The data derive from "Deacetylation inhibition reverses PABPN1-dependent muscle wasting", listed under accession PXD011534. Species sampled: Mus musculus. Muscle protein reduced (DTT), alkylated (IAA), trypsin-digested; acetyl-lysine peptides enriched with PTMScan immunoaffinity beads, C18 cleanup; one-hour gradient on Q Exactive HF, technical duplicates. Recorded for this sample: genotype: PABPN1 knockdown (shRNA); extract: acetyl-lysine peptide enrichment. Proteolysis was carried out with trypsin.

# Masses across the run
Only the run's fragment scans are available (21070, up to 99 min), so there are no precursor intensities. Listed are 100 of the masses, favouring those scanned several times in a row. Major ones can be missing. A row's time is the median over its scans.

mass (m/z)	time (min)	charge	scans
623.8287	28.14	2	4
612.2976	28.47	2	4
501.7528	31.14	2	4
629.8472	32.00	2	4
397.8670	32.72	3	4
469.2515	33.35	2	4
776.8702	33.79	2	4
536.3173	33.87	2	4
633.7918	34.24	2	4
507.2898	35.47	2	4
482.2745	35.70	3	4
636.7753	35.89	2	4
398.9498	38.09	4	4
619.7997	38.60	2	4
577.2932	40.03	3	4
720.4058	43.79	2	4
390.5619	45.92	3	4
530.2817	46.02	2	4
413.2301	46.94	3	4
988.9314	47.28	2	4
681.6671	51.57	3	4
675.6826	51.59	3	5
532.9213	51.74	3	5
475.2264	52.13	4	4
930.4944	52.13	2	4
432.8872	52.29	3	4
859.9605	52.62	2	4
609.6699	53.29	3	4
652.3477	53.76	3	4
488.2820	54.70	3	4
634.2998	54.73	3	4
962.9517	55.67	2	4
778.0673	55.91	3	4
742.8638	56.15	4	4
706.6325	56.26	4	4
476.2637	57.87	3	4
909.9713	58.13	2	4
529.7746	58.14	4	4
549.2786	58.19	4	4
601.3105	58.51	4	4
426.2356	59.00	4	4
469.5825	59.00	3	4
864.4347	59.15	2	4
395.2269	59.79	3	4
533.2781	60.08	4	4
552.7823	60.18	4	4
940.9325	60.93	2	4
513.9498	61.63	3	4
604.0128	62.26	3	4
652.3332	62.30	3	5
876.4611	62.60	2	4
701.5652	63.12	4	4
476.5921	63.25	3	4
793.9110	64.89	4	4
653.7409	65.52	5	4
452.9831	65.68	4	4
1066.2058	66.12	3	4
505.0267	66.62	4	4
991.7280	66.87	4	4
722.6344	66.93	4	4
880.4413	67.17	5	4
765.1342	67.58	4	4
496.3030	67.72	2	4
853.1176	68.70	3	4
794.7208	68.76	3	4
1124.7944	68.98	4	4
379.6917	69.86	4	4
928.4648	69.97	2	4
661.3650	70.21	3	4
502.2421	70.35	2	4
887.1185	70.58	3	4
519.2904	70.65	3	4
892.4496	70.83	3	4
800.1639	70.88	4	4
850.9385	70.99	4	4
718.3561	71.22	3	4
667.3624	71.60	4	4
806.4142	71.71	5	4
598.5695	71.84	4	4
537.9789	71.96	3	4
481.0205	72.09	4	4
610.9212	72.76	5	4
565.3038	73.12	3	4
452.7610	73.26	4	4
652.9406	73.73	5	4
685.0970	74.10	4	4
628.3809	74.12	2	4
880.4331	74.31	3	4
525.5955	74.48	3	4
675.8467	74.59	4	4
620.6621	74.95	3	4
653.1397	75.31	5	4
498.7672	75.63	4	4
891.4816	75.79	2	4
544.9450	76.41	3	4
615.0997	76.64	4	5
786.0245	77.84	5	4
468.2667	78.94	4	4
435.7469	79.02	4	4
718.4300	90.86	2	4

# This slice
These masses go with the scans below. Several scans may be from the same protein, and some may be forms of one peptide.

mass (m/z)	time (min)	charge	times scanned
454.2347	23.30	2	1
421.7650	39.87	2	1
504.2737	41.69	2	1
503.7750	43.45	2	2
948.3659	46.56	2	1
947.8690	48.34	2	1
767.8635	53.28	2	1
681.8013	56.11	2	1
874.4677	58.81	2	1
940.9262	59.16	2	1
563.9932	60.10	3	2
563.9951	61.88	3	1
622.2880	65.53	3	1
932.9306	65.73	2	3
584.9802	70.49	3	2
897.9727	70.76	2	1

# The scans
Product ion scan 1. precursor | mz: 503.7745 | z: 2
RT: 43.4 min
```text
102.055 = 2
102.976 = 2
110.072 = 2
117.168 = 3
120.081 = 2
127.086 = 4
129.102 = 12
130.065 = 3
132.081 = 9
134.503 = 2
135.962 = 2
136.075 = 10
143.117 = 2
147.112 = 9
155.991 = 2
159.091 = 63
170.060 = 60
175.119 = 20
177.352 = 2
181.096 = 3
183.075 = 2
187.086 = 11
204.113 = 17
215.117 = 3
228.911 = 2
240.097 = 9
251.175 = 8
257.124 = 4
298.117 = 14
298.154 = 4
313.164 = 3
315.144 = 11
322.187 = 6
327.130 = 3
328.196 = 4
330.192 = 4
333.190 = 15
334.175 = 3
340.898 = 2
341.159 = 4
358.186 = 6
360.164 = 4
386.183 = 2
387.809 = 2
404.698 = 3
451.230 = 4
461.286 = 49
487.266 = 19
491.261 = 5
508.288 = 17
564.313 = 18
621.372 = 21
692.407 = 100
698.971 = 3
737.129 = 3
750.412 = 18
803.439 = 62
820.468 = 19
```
Assignment: WQAIYK[Acetyl]R (prob. 99%)
From: Calpain small subunit 1 (Capns1, O88456)
Peak labels: y5 at 692.41; imm W at 159.09; y6-NH3 at 803.44; y4 at 621.37; y1 at 175.12; y6 at 820.47; y3 at 508.29; b2-NH3 at 298.12; b2 at 315.14; imm Y at 136.08; a3 at 358.19; y3-NH3 at 491.26; y2-NH3 at 328.20; internal YK[Acetyl] at 334.18; b3 at 386.18; imm K(ac) at 143.12

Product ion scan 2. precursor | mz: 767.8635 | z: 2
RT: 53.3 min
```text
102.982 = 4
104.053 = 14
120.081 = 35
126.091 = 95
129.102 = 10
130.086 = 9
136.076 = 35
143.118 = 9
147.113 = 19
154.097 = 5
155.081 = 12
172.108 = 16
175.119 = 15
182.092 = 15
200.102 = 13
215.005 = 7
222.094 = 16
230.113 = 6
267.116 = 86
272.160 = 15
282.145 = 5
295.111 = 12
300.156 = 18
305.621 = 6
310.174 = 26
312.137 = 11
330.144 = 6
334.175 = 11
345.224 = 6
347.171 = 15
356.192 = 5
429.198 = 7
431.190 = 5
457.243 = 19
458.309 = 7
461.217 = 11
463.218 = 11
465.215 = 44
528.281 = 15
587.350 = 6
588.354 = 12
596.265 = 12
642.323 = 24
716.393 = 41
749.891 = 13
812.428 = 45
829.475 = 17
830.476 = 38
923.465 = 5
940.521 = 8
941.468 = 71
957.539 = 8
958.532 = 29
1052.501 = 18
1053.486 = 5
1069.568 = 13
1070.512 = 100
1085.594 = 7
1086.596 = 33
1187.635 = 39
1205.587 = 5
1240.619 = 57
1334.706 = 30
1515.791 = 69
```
Assignment: MYK[Acetyl]EEGLNAFYK (prob. 99%)
From: Solute carrier family 25 member 3 (Slc25a3, Q8VEM8)
Peak labels: y9 at 1070.51; imm K(ac)-NH3 at 126.09; a2 at 267.12; y8 at 941.47; y10 at 1240.62; y7 at 812.43; b3 at 465.22; imm F at 120.08; imm Y at 136.08; y2 at 310.17; y5 at 642.32; y1 at 147.11; y3 at 457.24; y9-H2O at 1052.50; internal K[Acetyl]E at 300.16; y4 at 528.28; internal K[Acetyl]E-CO at 272.16; imm M at 104.05; b2 at 295.11; internal YK[Acetyl] at 334.18; internal YK[Acetyl]E at 463.22; y1-H2O at 129.10; imm K(ac) at 143.12; y1-NH3 at 130.09; internal K[Acetyl]EE at 429.20; internal GLNA at 356.19; internal K[Acetyl]E-H2O at 282.15; y8-H2O at 923.47; y9-NH3 at 1053.49

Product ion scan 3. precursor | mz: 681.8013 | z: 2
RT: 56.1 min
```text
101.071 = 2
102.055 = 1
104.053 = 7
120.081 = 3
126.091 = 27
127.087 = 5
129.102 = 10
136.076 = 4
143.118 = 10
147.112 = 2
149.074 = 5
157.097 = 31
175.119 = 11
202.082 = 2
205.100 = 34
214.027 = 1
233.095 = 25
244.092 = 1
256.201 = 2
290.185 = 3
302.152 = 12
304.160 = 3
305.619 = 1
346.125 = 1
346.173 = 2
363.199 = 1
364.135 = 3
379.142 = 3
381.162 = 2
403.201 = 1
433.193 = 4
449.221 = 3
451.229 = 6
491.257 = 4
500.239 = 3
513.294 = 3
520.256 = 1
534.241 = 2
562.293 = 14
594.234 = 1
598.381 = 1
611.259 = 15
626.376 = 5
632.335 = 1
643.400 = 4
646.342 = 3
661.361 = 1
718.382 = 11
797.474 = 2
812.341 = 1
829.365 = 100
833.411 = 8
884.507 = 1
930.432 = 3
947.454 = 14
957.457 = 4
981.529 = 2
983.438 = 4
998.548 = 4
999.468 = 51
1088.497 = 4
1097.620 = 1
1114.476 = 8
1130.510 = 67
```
Assignment: TMMK[Acetyl]FAC[Carbamidomethyl]FER (prob. 99%)
From: Solute carrier family 25 member 3 (Slc25a3, Q8VEM8)
Peak labels: y6 at 829.37; y8 at 1130.51; y7 at 999.47; a2 at 205.10; imm K(ac)-NH3 at 126.09; b2 at 233.10; y4 at 611.26; internal MK[Acetyl] at 302.15; y1 at 175.12; imm K(ac) at 143.12; imm M at 104.05; y3 at 451.23; internal MMK[Acetyl] at 433.19; internal MK[Acetyl]F at 449.22; imm F at 120.08; y2 at 304.16; internal FAC[Carbamidomethyl] at 379.14; y7²⁺ at 500.24; b3 at 364.14; b4 at 534.24; y6-NH3 at 812.34; y4-NH3 at 594.23; b3-H2O at 346.13; imm E at 102.06; internal MK[Acetyl]FA at 520.26

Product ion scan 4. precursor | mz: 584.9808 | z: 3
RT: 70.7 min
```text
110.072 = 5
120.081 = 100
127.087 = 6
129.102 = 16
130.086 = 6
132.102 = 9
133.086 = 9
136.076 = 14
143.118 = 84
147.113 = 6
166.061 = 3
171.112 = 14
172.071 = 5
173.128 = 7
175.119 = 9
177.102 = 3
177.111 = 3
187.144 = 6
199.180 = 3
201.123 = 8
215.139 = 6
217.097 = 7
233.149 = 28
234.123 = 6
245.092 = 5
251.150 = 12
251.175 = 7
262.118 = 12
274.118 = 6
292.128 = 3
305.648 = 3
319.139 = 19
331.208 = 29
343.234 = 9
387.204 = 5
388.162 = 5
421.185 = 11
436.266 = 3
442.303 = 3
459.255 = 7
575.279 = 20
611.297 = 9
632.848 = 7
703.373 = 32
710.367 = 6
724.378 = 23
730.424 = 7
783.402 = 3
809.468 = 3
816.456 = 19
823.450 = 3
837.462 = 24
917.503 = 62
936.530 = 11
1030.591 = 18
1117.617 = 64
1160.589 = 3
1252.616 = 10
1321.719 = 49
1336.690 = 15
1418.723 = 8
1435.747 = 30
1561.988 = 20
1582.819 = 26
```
Assignment: GIFNGFSITLKEDGVR (prob. 99%)
From: Solute carrier family 25 member 3 (Slc25a3, Q8VEM8)
Peak labels: imm F at 120.08; a2 at 143.12; y10 at 1117.62; y8 at 917.50; y12 at 1321.72; y6 at 703.37; y13 at 1435.75; y3 at 331.21; y14 at 1582.82; y5 at 575.28; internal FNG at 319.14; y7 at 816.46; y9 at 1030.59; b2 at 171.11; internal FN at 262.12; internal TLK at 343.23; y1 at 175.12; y13-NH3 at 1418.72; internal SI at 201.12; y11²⁺ at 632.85; internal SI-CO at 173.13; y8²⁺ at 459.26; internal GFS-H2O at 274.12; internal IT at 215.14; internal FN-CO at 234.12; internal IT-CO at 187.14; internal NG at 172.07; y14-NH3²⁺ at 783.40; internal GFS at 292.13

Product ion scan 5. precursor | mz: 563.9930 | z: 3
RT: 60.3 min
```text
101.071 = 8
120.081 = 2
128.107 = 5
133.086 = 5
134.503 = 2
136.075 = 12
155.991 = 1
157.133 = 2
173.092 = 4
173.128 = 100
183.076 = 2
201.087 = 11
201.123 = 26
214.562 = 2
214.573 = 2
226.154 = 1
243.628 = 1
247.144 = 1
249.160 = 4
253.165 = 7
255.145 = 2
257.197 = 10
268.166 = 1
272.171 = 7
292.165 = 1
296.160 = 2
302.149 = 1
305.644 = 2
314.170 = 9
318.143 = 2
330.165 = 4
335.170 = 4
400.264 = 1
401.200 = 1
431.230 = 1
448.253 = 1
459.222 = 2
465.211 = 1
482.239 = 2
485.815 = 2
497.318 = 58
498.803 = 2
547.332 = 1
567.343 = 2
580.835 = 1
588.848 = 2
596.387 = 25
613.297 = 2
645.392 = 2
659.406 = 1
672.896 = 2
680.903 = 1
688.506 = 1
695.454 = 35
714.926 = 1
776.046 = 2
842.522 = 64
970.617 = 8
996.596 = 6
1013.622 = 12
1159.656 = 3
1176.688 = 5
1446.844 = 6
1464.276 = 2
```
Assignment: TVEALYK[Carbamyl]FVVPKPR (prob. 90%)
From: Solute carrier family 25 member 3 (Slc25a3, Q8VEM8)
Peak labels: a2 at 173.13; y7 at 842.52; y4 at 497.32; y6 at 695.45; b2 at 201.12; y5 at 596.39; y8 at 1013.62; imm Y at 136.08; internal EA at 201.09; internal EAL at 314.17; y2 at 272.17; y8-NH3 at 996.60; y9 at 1176.69; b3 at 330.17; internal YK[Carbamyl] at 335.17; y4²⁺ at 249.16; internal EA-CO at 173.09; y9-NH3 at 1159.66; y2-NH3 at 255.15; internal EA-H2O at 183.08; internal YK[Carbamyl]F at 482.24; imm F at 120.08; internal EAL-H2O at 296.16; y8-NH3²⁺ at 498.80; y9²⁺ at 588.85; y10²⁺ at 645.39; internal LYK[Carbamyl] at 448.25; y11²⁺ at 680.90; b4 at 401.20; internal PK at 226.15; internal FV at 247.14; y3 at 400.26

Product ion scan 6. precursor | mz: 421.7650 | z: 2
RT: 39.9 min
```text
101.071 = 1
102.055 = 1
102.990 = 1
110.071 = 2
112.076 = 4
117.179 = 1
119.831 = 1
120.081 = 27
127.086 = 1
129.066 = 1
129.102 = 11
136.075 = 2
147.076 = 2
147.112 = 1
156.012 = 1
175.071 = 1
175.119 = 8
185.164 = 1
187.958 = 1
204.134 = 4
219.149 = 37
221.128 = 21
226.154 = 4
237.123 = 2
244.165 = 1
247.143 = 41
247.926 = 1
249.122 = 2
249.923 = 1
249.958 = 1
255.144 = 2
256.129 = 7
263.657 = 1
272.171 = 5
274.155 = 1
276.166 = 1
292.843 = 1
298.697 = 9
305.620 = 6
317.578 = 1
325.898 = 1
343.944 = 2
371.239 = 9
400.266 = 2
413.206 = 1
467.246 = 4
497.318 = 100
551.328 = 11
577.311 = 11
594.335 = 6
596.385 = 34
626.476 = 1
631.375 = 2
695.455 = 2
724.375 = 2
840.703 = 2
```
Relative to scan 5, this peptide measures about 847.44 Da lighter. The peaks in common include scan 5's y2, y3, y4, y5 and y6.
Assignment: FVVPKPR (prob. 99%)
From: Solute carrier family 25 member 3 (Slc25a3, Q8VEM8)
Peak labels: y4 at 497.32; b2 at 247.14; a2 at 219.15; y5 at 596.39; imm F at 120.08; y5²⁺ at 298.70; y1 at 175.12; y2 at 272.17; internal PK at 226.15; y2-NH3 at 255.14; y6 at 695.46; y3 at 400.27

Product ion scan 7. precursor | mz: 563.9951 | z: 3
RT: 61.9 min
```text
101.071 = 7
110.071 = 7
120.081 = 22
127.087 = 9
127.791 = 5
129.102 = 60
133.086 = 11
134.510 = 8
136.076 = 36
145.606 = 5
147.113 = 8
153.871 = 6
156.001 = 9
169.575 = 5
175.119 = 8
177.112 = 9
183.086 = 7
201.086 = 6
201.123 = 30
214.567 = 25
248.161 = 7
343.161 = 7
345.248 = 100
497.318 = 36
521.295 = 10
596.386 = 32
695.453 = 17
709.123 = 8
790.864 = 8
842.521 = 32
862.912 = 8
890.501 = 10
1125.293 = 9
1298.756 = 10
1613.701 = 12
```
Assignment: TVEALYK[Acetyl]FVVPKPR selected as M+1 (prob. 90%)
From: Solute carrier family 25 member 3 (Slc25a3, Q8VEM8)
Peak labels: imm Y at 136.08; y4 at 497.32; y7 at 842.52; y5 at 596.39; b2 at 201.12; imm F at 120.08; y6 at 695.45; y1 at 175.12

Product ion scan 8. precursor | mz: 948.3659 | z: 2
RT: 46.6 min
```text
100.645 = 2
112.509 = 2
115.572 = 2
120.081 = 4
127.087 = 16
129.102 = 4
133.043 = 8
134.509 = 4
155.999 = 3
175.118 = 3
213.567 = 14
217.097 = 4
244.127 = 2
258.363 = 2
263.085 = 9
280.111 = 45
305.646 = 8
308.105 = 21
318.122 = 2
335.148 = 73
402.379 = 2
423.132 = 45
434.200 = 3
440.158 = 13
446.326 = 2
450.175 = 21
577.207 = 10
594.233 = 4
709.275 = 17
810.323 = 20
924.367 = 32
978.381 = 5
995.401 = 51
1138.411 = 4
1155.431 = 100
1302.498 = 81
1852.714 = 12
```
Assignment: C[Carbamidomethyl]FDK[Acetyl]FC[Carbamidomethyl]ANTC[Carbamidomethyl]VDC[Carbamidomethyl]R selected as M+1 (prob. 99%)
From: Four and a half LIM domains protein 1 (Fhl1, P97447)
Peak labels: y9 at 1155.43; y10 at 1302.50; y2 at 335.15; y8 at 995.40; a2 at 280.11; b3 at 423.13; y7 at 924.37; b2 at 308.11; y3 at 450.18; y6 at 810.32; y5 at 709.28; a1 at 133.04; y8-NH3 at 978.38; y9-NH3 at 1138.41; imm F at 120.08; y1 at 175.12; y2-NH3 at 318.12

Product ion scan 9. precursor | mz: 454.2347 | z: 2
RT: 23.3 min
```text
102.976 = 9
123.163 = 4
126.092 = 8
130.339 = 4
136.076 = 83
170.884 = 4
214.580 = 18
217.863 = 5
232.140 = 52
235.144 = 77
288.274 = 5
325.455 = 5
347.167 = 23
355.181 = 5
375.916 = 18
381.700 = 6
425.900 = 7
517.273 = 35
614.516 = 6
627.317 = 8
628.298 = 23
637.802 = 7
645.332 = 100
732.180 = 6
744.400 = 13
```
Assignment: YVQK[Acetyl]DGR (prob. 99%)
From: Four and a half LIM domains protein 1 (Fhl1, P97447)
Peak labels: y5 at 645.33; imm Y at 136.08; a2 at 235.14; y2 at 232.14; y4 at 517.27; y3 at 347.17; y6 at 744.40; y5-H2O at 627.32; imm K(ac)-NH3 at 126.09

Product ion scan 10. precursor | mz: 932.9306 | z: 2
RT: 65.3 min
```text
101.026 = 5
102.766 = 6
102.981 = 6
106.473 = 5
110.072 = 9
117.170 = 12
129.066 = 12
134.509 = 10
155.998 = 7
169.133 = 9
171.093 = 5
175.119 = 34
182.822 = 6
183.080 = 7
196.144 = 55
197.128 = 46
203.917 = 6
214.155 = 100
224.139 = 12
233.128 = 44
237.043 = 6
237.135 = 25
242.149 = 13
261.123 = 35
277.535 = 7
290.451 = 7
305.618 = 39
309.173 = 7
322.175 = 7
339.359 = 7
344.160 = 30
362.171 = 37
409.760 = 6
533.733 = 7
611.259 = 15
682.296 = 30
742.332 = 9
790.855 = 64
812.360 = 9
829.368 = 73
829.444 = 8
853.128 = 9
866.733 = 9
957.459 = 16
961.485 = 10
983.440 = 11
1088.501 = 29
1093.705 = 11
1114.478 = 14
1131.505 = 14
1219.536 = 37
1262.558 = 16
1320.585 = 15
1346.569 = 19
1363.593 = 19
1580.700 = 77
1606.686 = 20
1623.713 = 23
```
Assignment: no peptide assigned

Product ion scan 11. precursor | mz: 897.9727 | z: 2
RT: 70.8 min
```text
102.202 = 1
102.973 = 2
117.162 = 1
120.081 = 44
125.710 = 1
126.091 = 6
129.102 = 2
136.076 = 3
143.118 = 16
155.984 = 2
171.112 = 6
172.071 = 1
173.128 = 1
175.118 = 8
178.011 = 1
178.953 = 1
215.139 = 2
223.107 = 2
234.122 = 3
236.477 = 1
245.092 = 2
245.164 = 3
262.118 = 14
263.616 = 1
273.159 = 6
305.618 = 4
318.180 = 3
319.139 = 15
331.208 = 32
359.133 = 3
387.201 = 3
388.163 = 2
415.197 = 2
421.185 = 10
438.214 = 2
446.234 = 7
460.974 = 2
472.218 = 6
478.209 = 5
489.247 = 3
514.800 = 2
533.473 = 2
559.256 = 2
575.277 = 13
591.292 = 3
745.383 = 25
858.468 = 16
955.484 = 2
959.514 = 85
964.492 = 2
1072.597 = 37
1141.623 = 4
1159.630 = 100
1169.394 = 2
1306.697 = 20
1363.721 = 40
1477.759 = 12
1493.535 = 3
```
Compared with scan 4, this peptide measures about 42.01 Da heavier. Recurring here: that scan's b2, y1, y3 and y5. Shifted by that mass: that scan's y6 to 745.38, y7 to 858.47, y8 to 959.51, y9 to 1072.60, y10 to 1159.63.
Assignment: GIFNGFSITLK[Acetyl]EDGVR (prob. 99%)
From: Solute carrier family 25 member 3 (Slc25a3, Q8VEM8)
Peak labels: y10 at 1159.63; y8 at 959.51; imm F at 120.08; y12 at 1363.72; y9 at 1072.60; y3 at 331.21; y6 at 745.38; y11 at 1306.70; y7 at 858.47; a2 at 143.12; internal FNG at 319.14; internal FN at 262.12; y5 at 575.28; y13 at 1477.76; y1 at 175.12; y4 at 446.23; b2 at 171.11; b5-NH3 at 472.22; imm K(ac)-NH3 at 126.09; y10-H2O at 1141.62; b5 at 489.25; internal FN-CO at 234.12; b3 at 318.18; b4-NH3 at 415.20; internal IT at 215.14; internal NG at 172.07

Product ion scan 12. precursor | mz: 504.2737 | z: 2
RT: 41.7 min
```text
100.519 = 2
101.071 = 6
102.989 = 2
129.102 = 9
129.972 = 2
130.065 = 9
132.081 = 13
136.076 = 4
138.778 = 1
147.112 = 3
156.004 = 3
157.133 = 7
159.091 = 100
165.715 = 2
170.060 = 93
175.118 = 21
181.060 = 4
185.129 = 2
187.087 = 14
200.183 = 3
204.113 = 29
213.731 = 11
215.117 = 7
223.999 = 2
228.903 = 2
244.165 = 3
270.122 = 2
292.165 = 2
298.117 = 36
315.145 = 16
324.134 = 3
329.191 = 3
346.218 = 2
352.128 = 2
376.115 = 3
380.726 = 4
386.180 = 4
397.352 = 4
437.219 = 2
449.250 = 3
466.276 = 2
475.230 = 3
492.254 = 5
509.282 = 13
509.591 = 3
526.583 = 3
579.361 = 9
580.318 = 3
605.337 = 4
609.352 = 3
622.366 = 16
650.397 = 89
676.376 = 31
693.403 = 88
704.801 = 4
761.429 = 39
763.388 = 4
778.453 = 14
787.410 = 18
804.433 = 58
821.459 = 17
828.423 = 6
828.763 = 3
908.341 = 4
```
Against scan 1, this peptide measures about 1.00 Da heavier. Recurring here: that scan's b2, b3 and y1. Shifted by that mass: that scan's y3 to 509.28, y4 to 622.37, y5 to 693.40, y6 to 821.46.
Assignment: WQAIYK[Carbamyl]R (prob. 90%)
From: Calpain small subunit 1 (Capns1, O88456)
Peak labels: imm W at 159.09; y5 at 693.40; y6-NH3 at 804.43; b2-NH3 at 298.12; y5-NH3 at 676.38; y1 at 175.12; y6 at 821.46; y4 at 622.37; b2 at 315.15; y3 at 509.28; internal AI-CO at 157.13; imm Q at 101.07; y3-NH3 at 492.25; imm Y at 136.08; b3 at 386.18; y4-NH3 at 605.34; y2-NH3 at 329.19; y2 at 346.22; internal AI at 185.13

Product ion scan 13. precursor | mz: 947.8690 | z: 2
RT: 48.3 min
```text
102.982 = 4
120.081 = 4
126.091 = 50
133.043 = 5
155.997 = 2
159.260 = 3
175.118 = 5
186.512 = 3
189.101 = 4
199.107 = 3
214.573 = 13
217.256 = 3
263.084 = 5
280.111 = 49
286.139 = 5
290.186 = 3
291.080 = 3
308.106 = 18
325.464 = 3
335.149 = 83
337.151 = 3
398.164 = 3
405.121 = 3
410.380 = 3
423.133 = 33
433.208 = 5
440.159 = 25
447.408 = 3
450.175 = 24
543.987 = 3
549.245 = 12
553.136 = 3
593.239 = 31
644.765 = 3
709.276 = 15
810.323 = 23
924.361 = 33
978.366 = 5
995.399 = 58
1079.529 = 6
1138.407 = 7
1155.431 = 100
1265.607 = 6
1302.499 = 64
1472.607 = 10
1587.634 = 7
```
Assignment: C[Carbamidomethyl]FDK[Acetyl]FC[Carbamidomethyl]ANTC[Carbamidomethyl]VDC[Carbamidomethyl]R (prob. 99%)
From: Four and a half LIM domains protein 1 (Fhl1, P97447)
Peak labels: y9 at 1155.43; y2 at 335.15; y10 at 1302.50; y8 at 995.40; imm K(ac)-NH3 at 126.09; a2 at 280.11; y7 at 924.36; b3 at 423.13; b4 at 593.24; y3 at 450.18; y6 at 810.32; b2 at 308.11; y5 at 709.28; y4 at 549.25; y11 at 1472.61; y9-NH3 at 1138.41; y12 at 1587.63; internal DK[Acetyl] at 286.14; a1 at 133.04; internal FDK[Acetyl] at 433.21; y8-NH3 at 978.37; y1 at 175.12; imm F at 120.08; b3-H2O at 405.12

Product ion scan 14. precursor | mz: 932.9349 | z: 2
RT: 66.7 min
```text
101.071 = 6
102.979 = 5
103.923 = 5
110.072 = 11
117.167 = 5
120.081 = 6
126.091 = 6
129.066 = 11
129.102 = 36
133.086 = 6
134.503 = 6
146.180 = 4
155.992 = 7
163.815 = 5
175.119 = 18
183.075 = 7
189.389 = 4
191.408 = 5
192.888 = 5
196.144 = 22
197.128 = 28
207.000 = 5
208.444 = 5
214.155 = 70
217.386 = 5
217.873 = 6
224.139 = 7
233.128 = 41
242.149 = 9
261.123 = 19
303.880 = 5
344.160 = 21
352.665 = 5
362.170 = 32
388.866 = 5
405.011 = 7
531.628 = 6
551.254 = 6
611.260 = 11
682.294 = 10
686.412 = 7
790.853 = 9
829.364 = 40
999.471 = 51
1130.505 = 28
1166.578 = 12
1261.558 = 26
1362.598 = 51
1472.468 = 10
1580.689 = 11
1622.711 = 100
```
Assignment: QIPYTMMK[Acetyl]FAC[Carbamidomethyl]FER selected as M+1 (prob. 99%)
From: Solute carrier family 25 member 3 (Slc25a3, Q8VEM8)
Peak labels: y12 at 1622.71; a2 at 214.16; y10 at 1362.60; y7 at 999.47; internal PY-CO at 233.13; y6 at 829.36; internal PYT at 362.17; y8 at 1130.51; y9 at 1261.56; internal PYT-H2O at 344.16; internal PY at 261.12; y1 at 175.12; y4 at 611.26; y5 at 682.29; b2 at 242.15; b2-H2O at 224.14; imm F at 120.08; imm K(ac)-NH3 at 126.09; a1 at 101.07

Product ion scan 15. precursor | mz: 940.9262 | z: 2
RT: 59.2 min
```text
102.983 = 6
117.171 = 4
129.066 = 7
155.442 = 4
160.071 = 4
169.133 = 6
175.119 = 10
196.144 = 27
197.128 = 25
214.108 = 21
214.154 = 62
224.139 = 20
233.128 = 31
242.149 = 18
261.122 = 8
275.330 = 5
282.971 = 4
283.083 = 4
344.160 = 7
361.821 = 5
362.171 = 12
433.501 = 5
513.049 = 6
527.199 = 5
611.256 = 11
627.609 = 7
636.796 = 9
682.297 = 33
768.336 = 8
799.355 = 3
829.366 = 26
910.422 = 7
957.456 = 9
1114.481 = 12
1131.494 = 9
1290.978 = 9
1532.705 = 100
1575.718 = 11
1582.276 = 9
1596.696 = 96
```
Assignment: QIPYTM[Oxidation]MK[Acetyl]FAC[Carbamidomethyl]FER selected as M+1 (prob. 45%); or QIPYTMM[Oxidation]K[Acetyl]FAC[Carbamidomethyl]FER selected as M+1 (prob. 35%); or another sequence or form (prob. 20%)
These differ only in where the modification sits.
From: Solute carrier family 25 member 3 (Slc25a3, Q8VEM8), if the peptide is right
Peak labels for the first candidate: a2 at 214.15; y5 at 682.30; y6 at 829.37; b2-H2O at 224.14; b2 at 242.15; internal PYT at 362.17; y4 at 611.26; y1 at 175.12; internal PYT-H2O at 344.16

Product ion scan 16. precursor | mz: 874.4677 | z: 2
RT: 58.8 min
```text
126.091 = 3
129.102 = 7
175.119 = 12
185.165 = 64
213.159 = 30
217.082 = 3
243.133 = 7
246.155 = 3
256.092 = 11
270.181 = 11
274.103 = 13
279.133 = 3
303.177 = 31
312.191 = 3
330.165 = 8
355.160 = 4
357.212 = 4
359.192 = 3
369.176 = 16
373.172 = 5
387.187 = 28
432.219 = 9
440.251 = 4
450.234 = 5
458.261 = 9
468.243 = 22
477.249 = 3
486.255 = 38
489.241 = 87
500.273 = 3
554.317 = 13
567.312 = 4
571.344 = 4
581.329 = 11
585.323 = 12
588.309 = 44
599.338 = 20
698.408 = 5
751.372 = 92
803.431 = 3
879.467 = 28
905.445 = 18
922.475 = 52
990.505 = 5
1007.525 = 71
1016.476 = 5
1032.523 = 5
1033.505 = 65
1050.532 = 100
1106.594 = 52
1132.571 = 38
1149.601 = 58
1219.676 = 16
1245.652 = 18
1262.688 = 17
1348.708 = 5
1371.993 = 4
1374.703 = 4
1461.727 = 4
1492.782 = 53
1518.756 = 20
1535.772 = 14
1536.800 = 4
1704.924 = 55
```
Assignment: VIGSELVQK[Carbamyl]YVGEGAR (prob. 90%)
From: 26S proteasome regulatory subunit 7 (Psmc2, P46471)
Peak labels: y9 at 1050.53; y7 at 751.37; y5 at 489.24; y9-NH3 at 1033.51; a2 at 185.17; y10 at 1149.60; y8 at 922.48; y6 at 588.31; b5 at 486.26; y10-NH3 at 1132.57; y3 at 303.18; b2 at 213.16; internal IGSE at 387.19; b5-H2O at 468.24; b6 at 599.34; y14-NH3 at 1518.76; y11-NH3 at 1245.65; y8-NH3 at 905.45; y11 at 1262.69; y14 at 1535.77; internal GSE at 274.10; y1 at 175.12; b6-H2O at 581.33; internal GSE-H2O at 256.09; b3 at 270.18; a5 at 458.26; y4 at 432.22; internal SEL at 330.17; internal EL at 243.13; b7 at 698.41; y9-H2O at 1032.52; a6 at 571.34; y12-NH3 at 1374.70; y13-NH3 at 1461.73; b4 at 357.21; y2 at 246.16; internal SE at 217.08

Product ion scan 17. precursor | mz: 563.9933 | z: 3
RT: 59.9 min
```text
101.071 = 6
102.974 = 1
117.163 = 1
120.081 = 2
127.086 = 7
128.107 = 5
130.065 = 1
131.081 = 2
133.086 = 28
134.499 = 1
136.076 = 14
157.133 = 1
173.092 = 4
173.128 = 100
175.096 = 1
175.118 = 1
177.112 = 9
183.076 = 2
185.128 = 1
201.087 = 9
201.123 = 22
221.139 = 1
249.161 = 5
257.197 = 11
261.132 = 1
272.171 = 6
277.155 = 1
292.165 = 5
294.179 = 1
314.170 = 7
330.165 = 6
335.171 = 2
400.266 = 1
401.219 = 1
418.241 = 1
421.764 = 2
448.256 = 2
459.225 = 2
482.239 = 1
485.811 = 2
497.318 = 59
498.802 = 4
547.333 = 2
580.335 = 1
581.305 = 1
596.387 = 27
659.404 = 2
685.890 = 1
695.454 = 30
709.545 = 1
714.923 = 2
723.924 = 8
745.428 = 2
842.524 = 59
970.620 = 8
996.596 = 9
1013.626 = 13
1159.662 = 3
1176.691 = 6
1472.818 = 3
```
Same precursor as scan 5 and at about the same time. Recurring here: that scan's y3, y4, y4²⁺, y5, y6, y7, y8 and y9.
Assignment: TVEALYK[Carbamyl]FVVPKPR (prob. 85%); or another sequence or form (prob. 15%)
From: Solute carrier family 25 member 3 (Slc25a3, Q8VEM8)
Peak labels: a2 at 173.13; y7 at 842.52; y4 at 497.32; y6 at 695.45; y5 at 596.39; b2 at 201.12; imm Y at 136.08; y8 at 1013.63; internal EA at 201.09; y8-NH3 at 996.60; internal EAL at 314.17; y2 at 272.17; y9 at 1176.69; b3 at 330.17; y4²⁺ at 249.16; internal EA-CO at 173.09; y8-NH3²⁺ at 498.80; y12-NH3 at 1472.82; y9-NH3 at 1159.66; y12²⁺ at 745.43; internal EA-H2O at 183.08; internal YK[Carbamyl] at 335.17; internal LYK[Carbamyl] at 448.26; imm F at 120.08; y7²⁺ at 421.76; internal AL at 185.13; y3 at 400.27; y1 at 175.12; internal YK[Carbamyl]FV at 581.31; y9-NH3²⁺ at 580.34; internal AL-CO at 157.13; internal K[Carbamyl]FV at 418.24; internal YK[Carbamyl]F at 482.24; internal LY at 277.16

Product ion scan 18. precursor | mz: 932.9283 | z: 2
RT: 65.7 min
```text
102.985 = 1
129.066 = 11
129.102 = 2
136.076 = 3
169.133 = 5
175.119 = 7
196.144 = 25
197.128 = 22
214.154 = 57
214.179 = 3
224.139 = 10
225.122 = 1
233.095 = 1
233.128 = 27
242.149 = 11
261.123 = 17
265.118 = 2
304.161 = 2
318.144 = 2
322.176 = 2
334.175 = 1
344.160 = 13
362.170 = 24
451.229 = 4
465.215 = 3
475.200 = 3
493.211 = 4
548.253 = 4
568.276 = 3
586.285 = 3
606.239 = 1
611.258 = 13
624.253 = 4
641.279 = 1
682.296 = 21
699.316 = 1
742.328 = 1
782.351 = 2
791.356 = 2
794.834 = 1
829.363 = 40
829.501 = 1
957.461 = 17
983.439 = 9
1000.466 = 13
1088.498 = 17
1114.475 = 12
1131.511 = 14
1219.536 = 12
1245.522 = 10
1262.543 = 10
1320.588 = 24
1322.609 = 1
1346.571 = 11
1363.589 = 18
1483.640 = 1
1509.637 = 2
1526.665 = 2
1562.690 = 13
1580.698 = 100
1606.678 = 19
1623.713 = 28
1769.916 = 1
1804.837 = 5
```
Relative to scan 3, this peptide measures about 502.25 Da heavier. The peaks in common include that scan's y1, y2, y3, y4 and y6.
Assignment: QIPYTMMK[Carbamyl]FAC[Carbamidomethyl]FER (prob. 90%)
From: Solute carrier family 25 member 3 (Slc25a3, Q8VEM8)
Peak labels: a2 at 214.15; y6 at 829.36; y12 at 1623.71; internal PY-CO at 233.13; internal PYT at 362.17; y5 at 682.30; y12-NH3 at 1606.68; y10 at 1363.59; internal PY at 261.12; y8 at 1131.51; y4 at 611.26; y7 at 1000.47; internal PYT-H2O at 344.16; y8-NH3 at 1114.48; y10-NH3 at 1346.57; b2 at 242.15; y9 at 1262.54; y9-NH3 at 1245.52; b2-H2O at 224.14; y7-NH3 at 983.44; y1 at 175.12; internal PYTM at 493.21; y3 at 451.23; internal PYTMM at 624.25; imm Y at 136.08; b5-NH3 at 586.29; y11-NH3 at 1509.64; y2 at 304.16; b3-NH3 at 322.18; y11 at 1526.67; internal YT at 265.12; internal TM at 233.10; b2-NH3 at 225.12

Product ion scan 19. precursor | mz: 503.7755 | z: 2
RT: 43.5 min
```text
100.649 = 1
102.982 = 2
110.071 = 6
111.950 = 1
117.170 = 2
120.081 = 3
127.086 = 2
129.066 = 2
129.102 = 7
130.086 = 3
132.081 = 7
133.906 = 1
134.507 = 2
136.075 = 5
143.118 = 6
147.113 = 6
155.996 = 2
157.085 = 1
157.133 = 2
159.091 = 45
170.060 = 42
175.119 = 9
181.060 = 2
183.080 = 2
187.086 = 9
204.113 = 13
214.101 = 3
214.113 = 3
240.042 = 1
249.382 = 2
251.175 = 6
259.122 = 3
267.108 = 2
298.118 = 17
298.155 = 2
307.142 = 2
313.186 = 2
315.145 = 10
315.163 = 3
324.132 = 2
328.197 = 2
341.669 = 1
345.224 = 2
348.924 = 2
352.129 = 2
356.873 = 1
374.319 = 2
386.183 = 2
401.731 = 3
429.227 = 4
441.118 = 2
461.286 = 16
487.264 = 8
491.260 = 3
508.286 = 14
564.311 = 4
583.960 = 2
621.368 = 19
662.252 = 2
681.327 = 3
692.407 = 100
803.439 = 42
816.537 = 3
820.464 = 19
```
The same precursor as scan 1 and at about the same time. Shared peaks include scan 1's b2, b3, y1, y3, y4, y5 and y6.
Assignment: WQAIYK[Acetyl]R (prob. 99%)
From: Calpain small subunit 1 (Capns1, O88456)
Peak labels: y5 at 692.41; imm W at 159.09; y6-NH3 at 803.44; y4 at 621.37; y6 at 820.46; b2-NH3 at 298.12; y3 at 508.29; b2 at 315.15; y1 at 175.12; imm K(ac) at 143.12; imm Y at 136.08; y3-NH3 at 491.26; b3 at 386.18; y2 at 345.22; y2-NH3 at 328.20; internal QAI at 313.19

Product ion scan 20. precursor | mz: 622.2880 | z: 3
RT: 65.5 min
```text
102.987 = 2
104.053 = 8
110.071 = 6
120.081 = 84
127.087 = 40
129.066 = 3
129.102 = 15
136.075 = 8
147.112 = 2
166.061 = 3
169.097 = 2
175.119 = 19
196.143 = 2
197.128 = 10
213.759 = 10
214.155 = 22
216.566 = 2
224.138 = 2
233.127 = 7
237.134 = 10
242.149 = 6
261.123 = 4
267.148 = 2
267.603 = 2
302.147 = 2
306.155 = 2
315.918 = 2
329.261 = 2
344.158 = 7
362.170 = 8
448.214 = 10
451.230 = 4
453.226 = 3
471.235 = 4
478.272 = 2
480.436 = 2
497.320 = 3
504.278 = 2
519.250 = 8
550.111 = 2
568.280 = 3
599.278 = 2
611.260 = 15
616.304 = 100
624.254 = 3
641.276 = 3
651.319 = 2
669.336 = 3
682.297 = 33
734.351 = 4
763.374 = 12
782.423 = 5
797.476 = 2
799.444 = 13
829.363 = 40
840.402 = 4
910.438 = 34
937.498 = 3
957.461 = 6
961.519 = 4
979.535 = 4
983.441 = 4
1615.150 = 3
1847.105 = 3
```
Assignment: QIPYTMMK[Acetyl]FAC[Carbamidomethyl]FER selected as M+1 (prob. 99%)
From: Solute carrier family 25 member 3 (Slc25a3, Q8VEM8)
Peak labels: imm F at 120.08; y6 at 829.36; y5 at 682.30; a2 at 214.16; y1 at 175.12; y4 at 611.26; imm M at 104.05; internal PYT at 362.17; imm Y at 136.08; internal PYT-H2O at 344.16; b2 at 242.15; b6 at 734.35; y3 at 451.23; internal PYTMM at 624.25; b2-H2O at 224.14

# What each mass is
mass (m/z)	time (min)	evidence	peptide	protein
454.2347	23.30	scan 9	YVQK[Acetyl]DGR	Fhl1
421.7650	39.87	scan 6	FVVPKPR	Slc25a3
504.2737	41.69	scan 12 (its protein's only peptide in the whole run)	WQAIYK[Carbamyl]R	Capns1 (rests on one peptide)
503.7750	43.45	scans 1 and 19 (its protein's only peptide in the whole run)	WQAIYK[Acetyl]R	Capns1 (rests on one peptide)
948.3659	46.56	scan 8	C[Carbamidomethyl]FDK[Acetyl]FC[Carbamidomethyl]ANTC[Carbamidomethyl]VDC[Carbamidomethyl]R selected as M+1	Fhl1
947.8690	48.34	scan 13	C[Carbamidomethyl]FDK[Acetyl]FC[Carbamidomethyl]ANTC[Carbamidomethyl]VDC[Carbamidomethyl]R	Fhl1
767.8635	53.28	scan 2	MYK[Acetyl]EEGLNAFYK	Slc25a3
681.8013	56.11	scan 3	TMMK[Acetyl]FAC[Carbamidomethyl]FER	Slc25a3
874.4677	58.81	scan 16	VIGSELVQK[Carbamyl]YVGEGAR	Psmc2
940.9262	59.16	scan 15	QIPYTM[Oxidation]MK[Acetyl]FAC[Carbamidomethyl]FER selected as M+1 (only a guess)	Slc25a3, if the peptide is right
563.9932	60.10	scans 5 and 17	TVEALYK[Carbamyl]FVVPKPR	Slc25a3
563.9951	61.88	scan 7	TVEALYK[Acetyl]FVVPKPR selected as M+1	Slc25a3
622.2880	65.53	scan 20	QIPYTMMK[Acetyl]FAC[Carbamidomethyl]FER selected as M+1	Slc25a3
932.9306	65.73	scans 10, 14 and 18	QIPYTMMK[Acetyl]FAC[Carbamidomethyl]FER selected as M+1	Slc25a3
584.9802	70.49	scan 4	GIFNGFSITLKEDGVR	Slc25a3
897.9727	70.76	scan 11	GIFNGFSITLK[Acetyl]EDGVR	Slc25a3

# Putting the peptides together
- Scans 2, 3, 4, 5, 6, 7, 11, 14, 17, 18 and 20: 6 peptides of Solute carrier family 25 member 3 (Slc25a3, Q8VEM8). These scans cover residues 97-112, 202-213 and 222-249 of its 357 residues. Scan 15 may belong here too.
- Scans 8, 9 and 13: 2 peptides of Four and a half LIM domains protein 1 (Fhl1, P97447). These scans cover residues 19-25 and 31-44 of its 280 residues.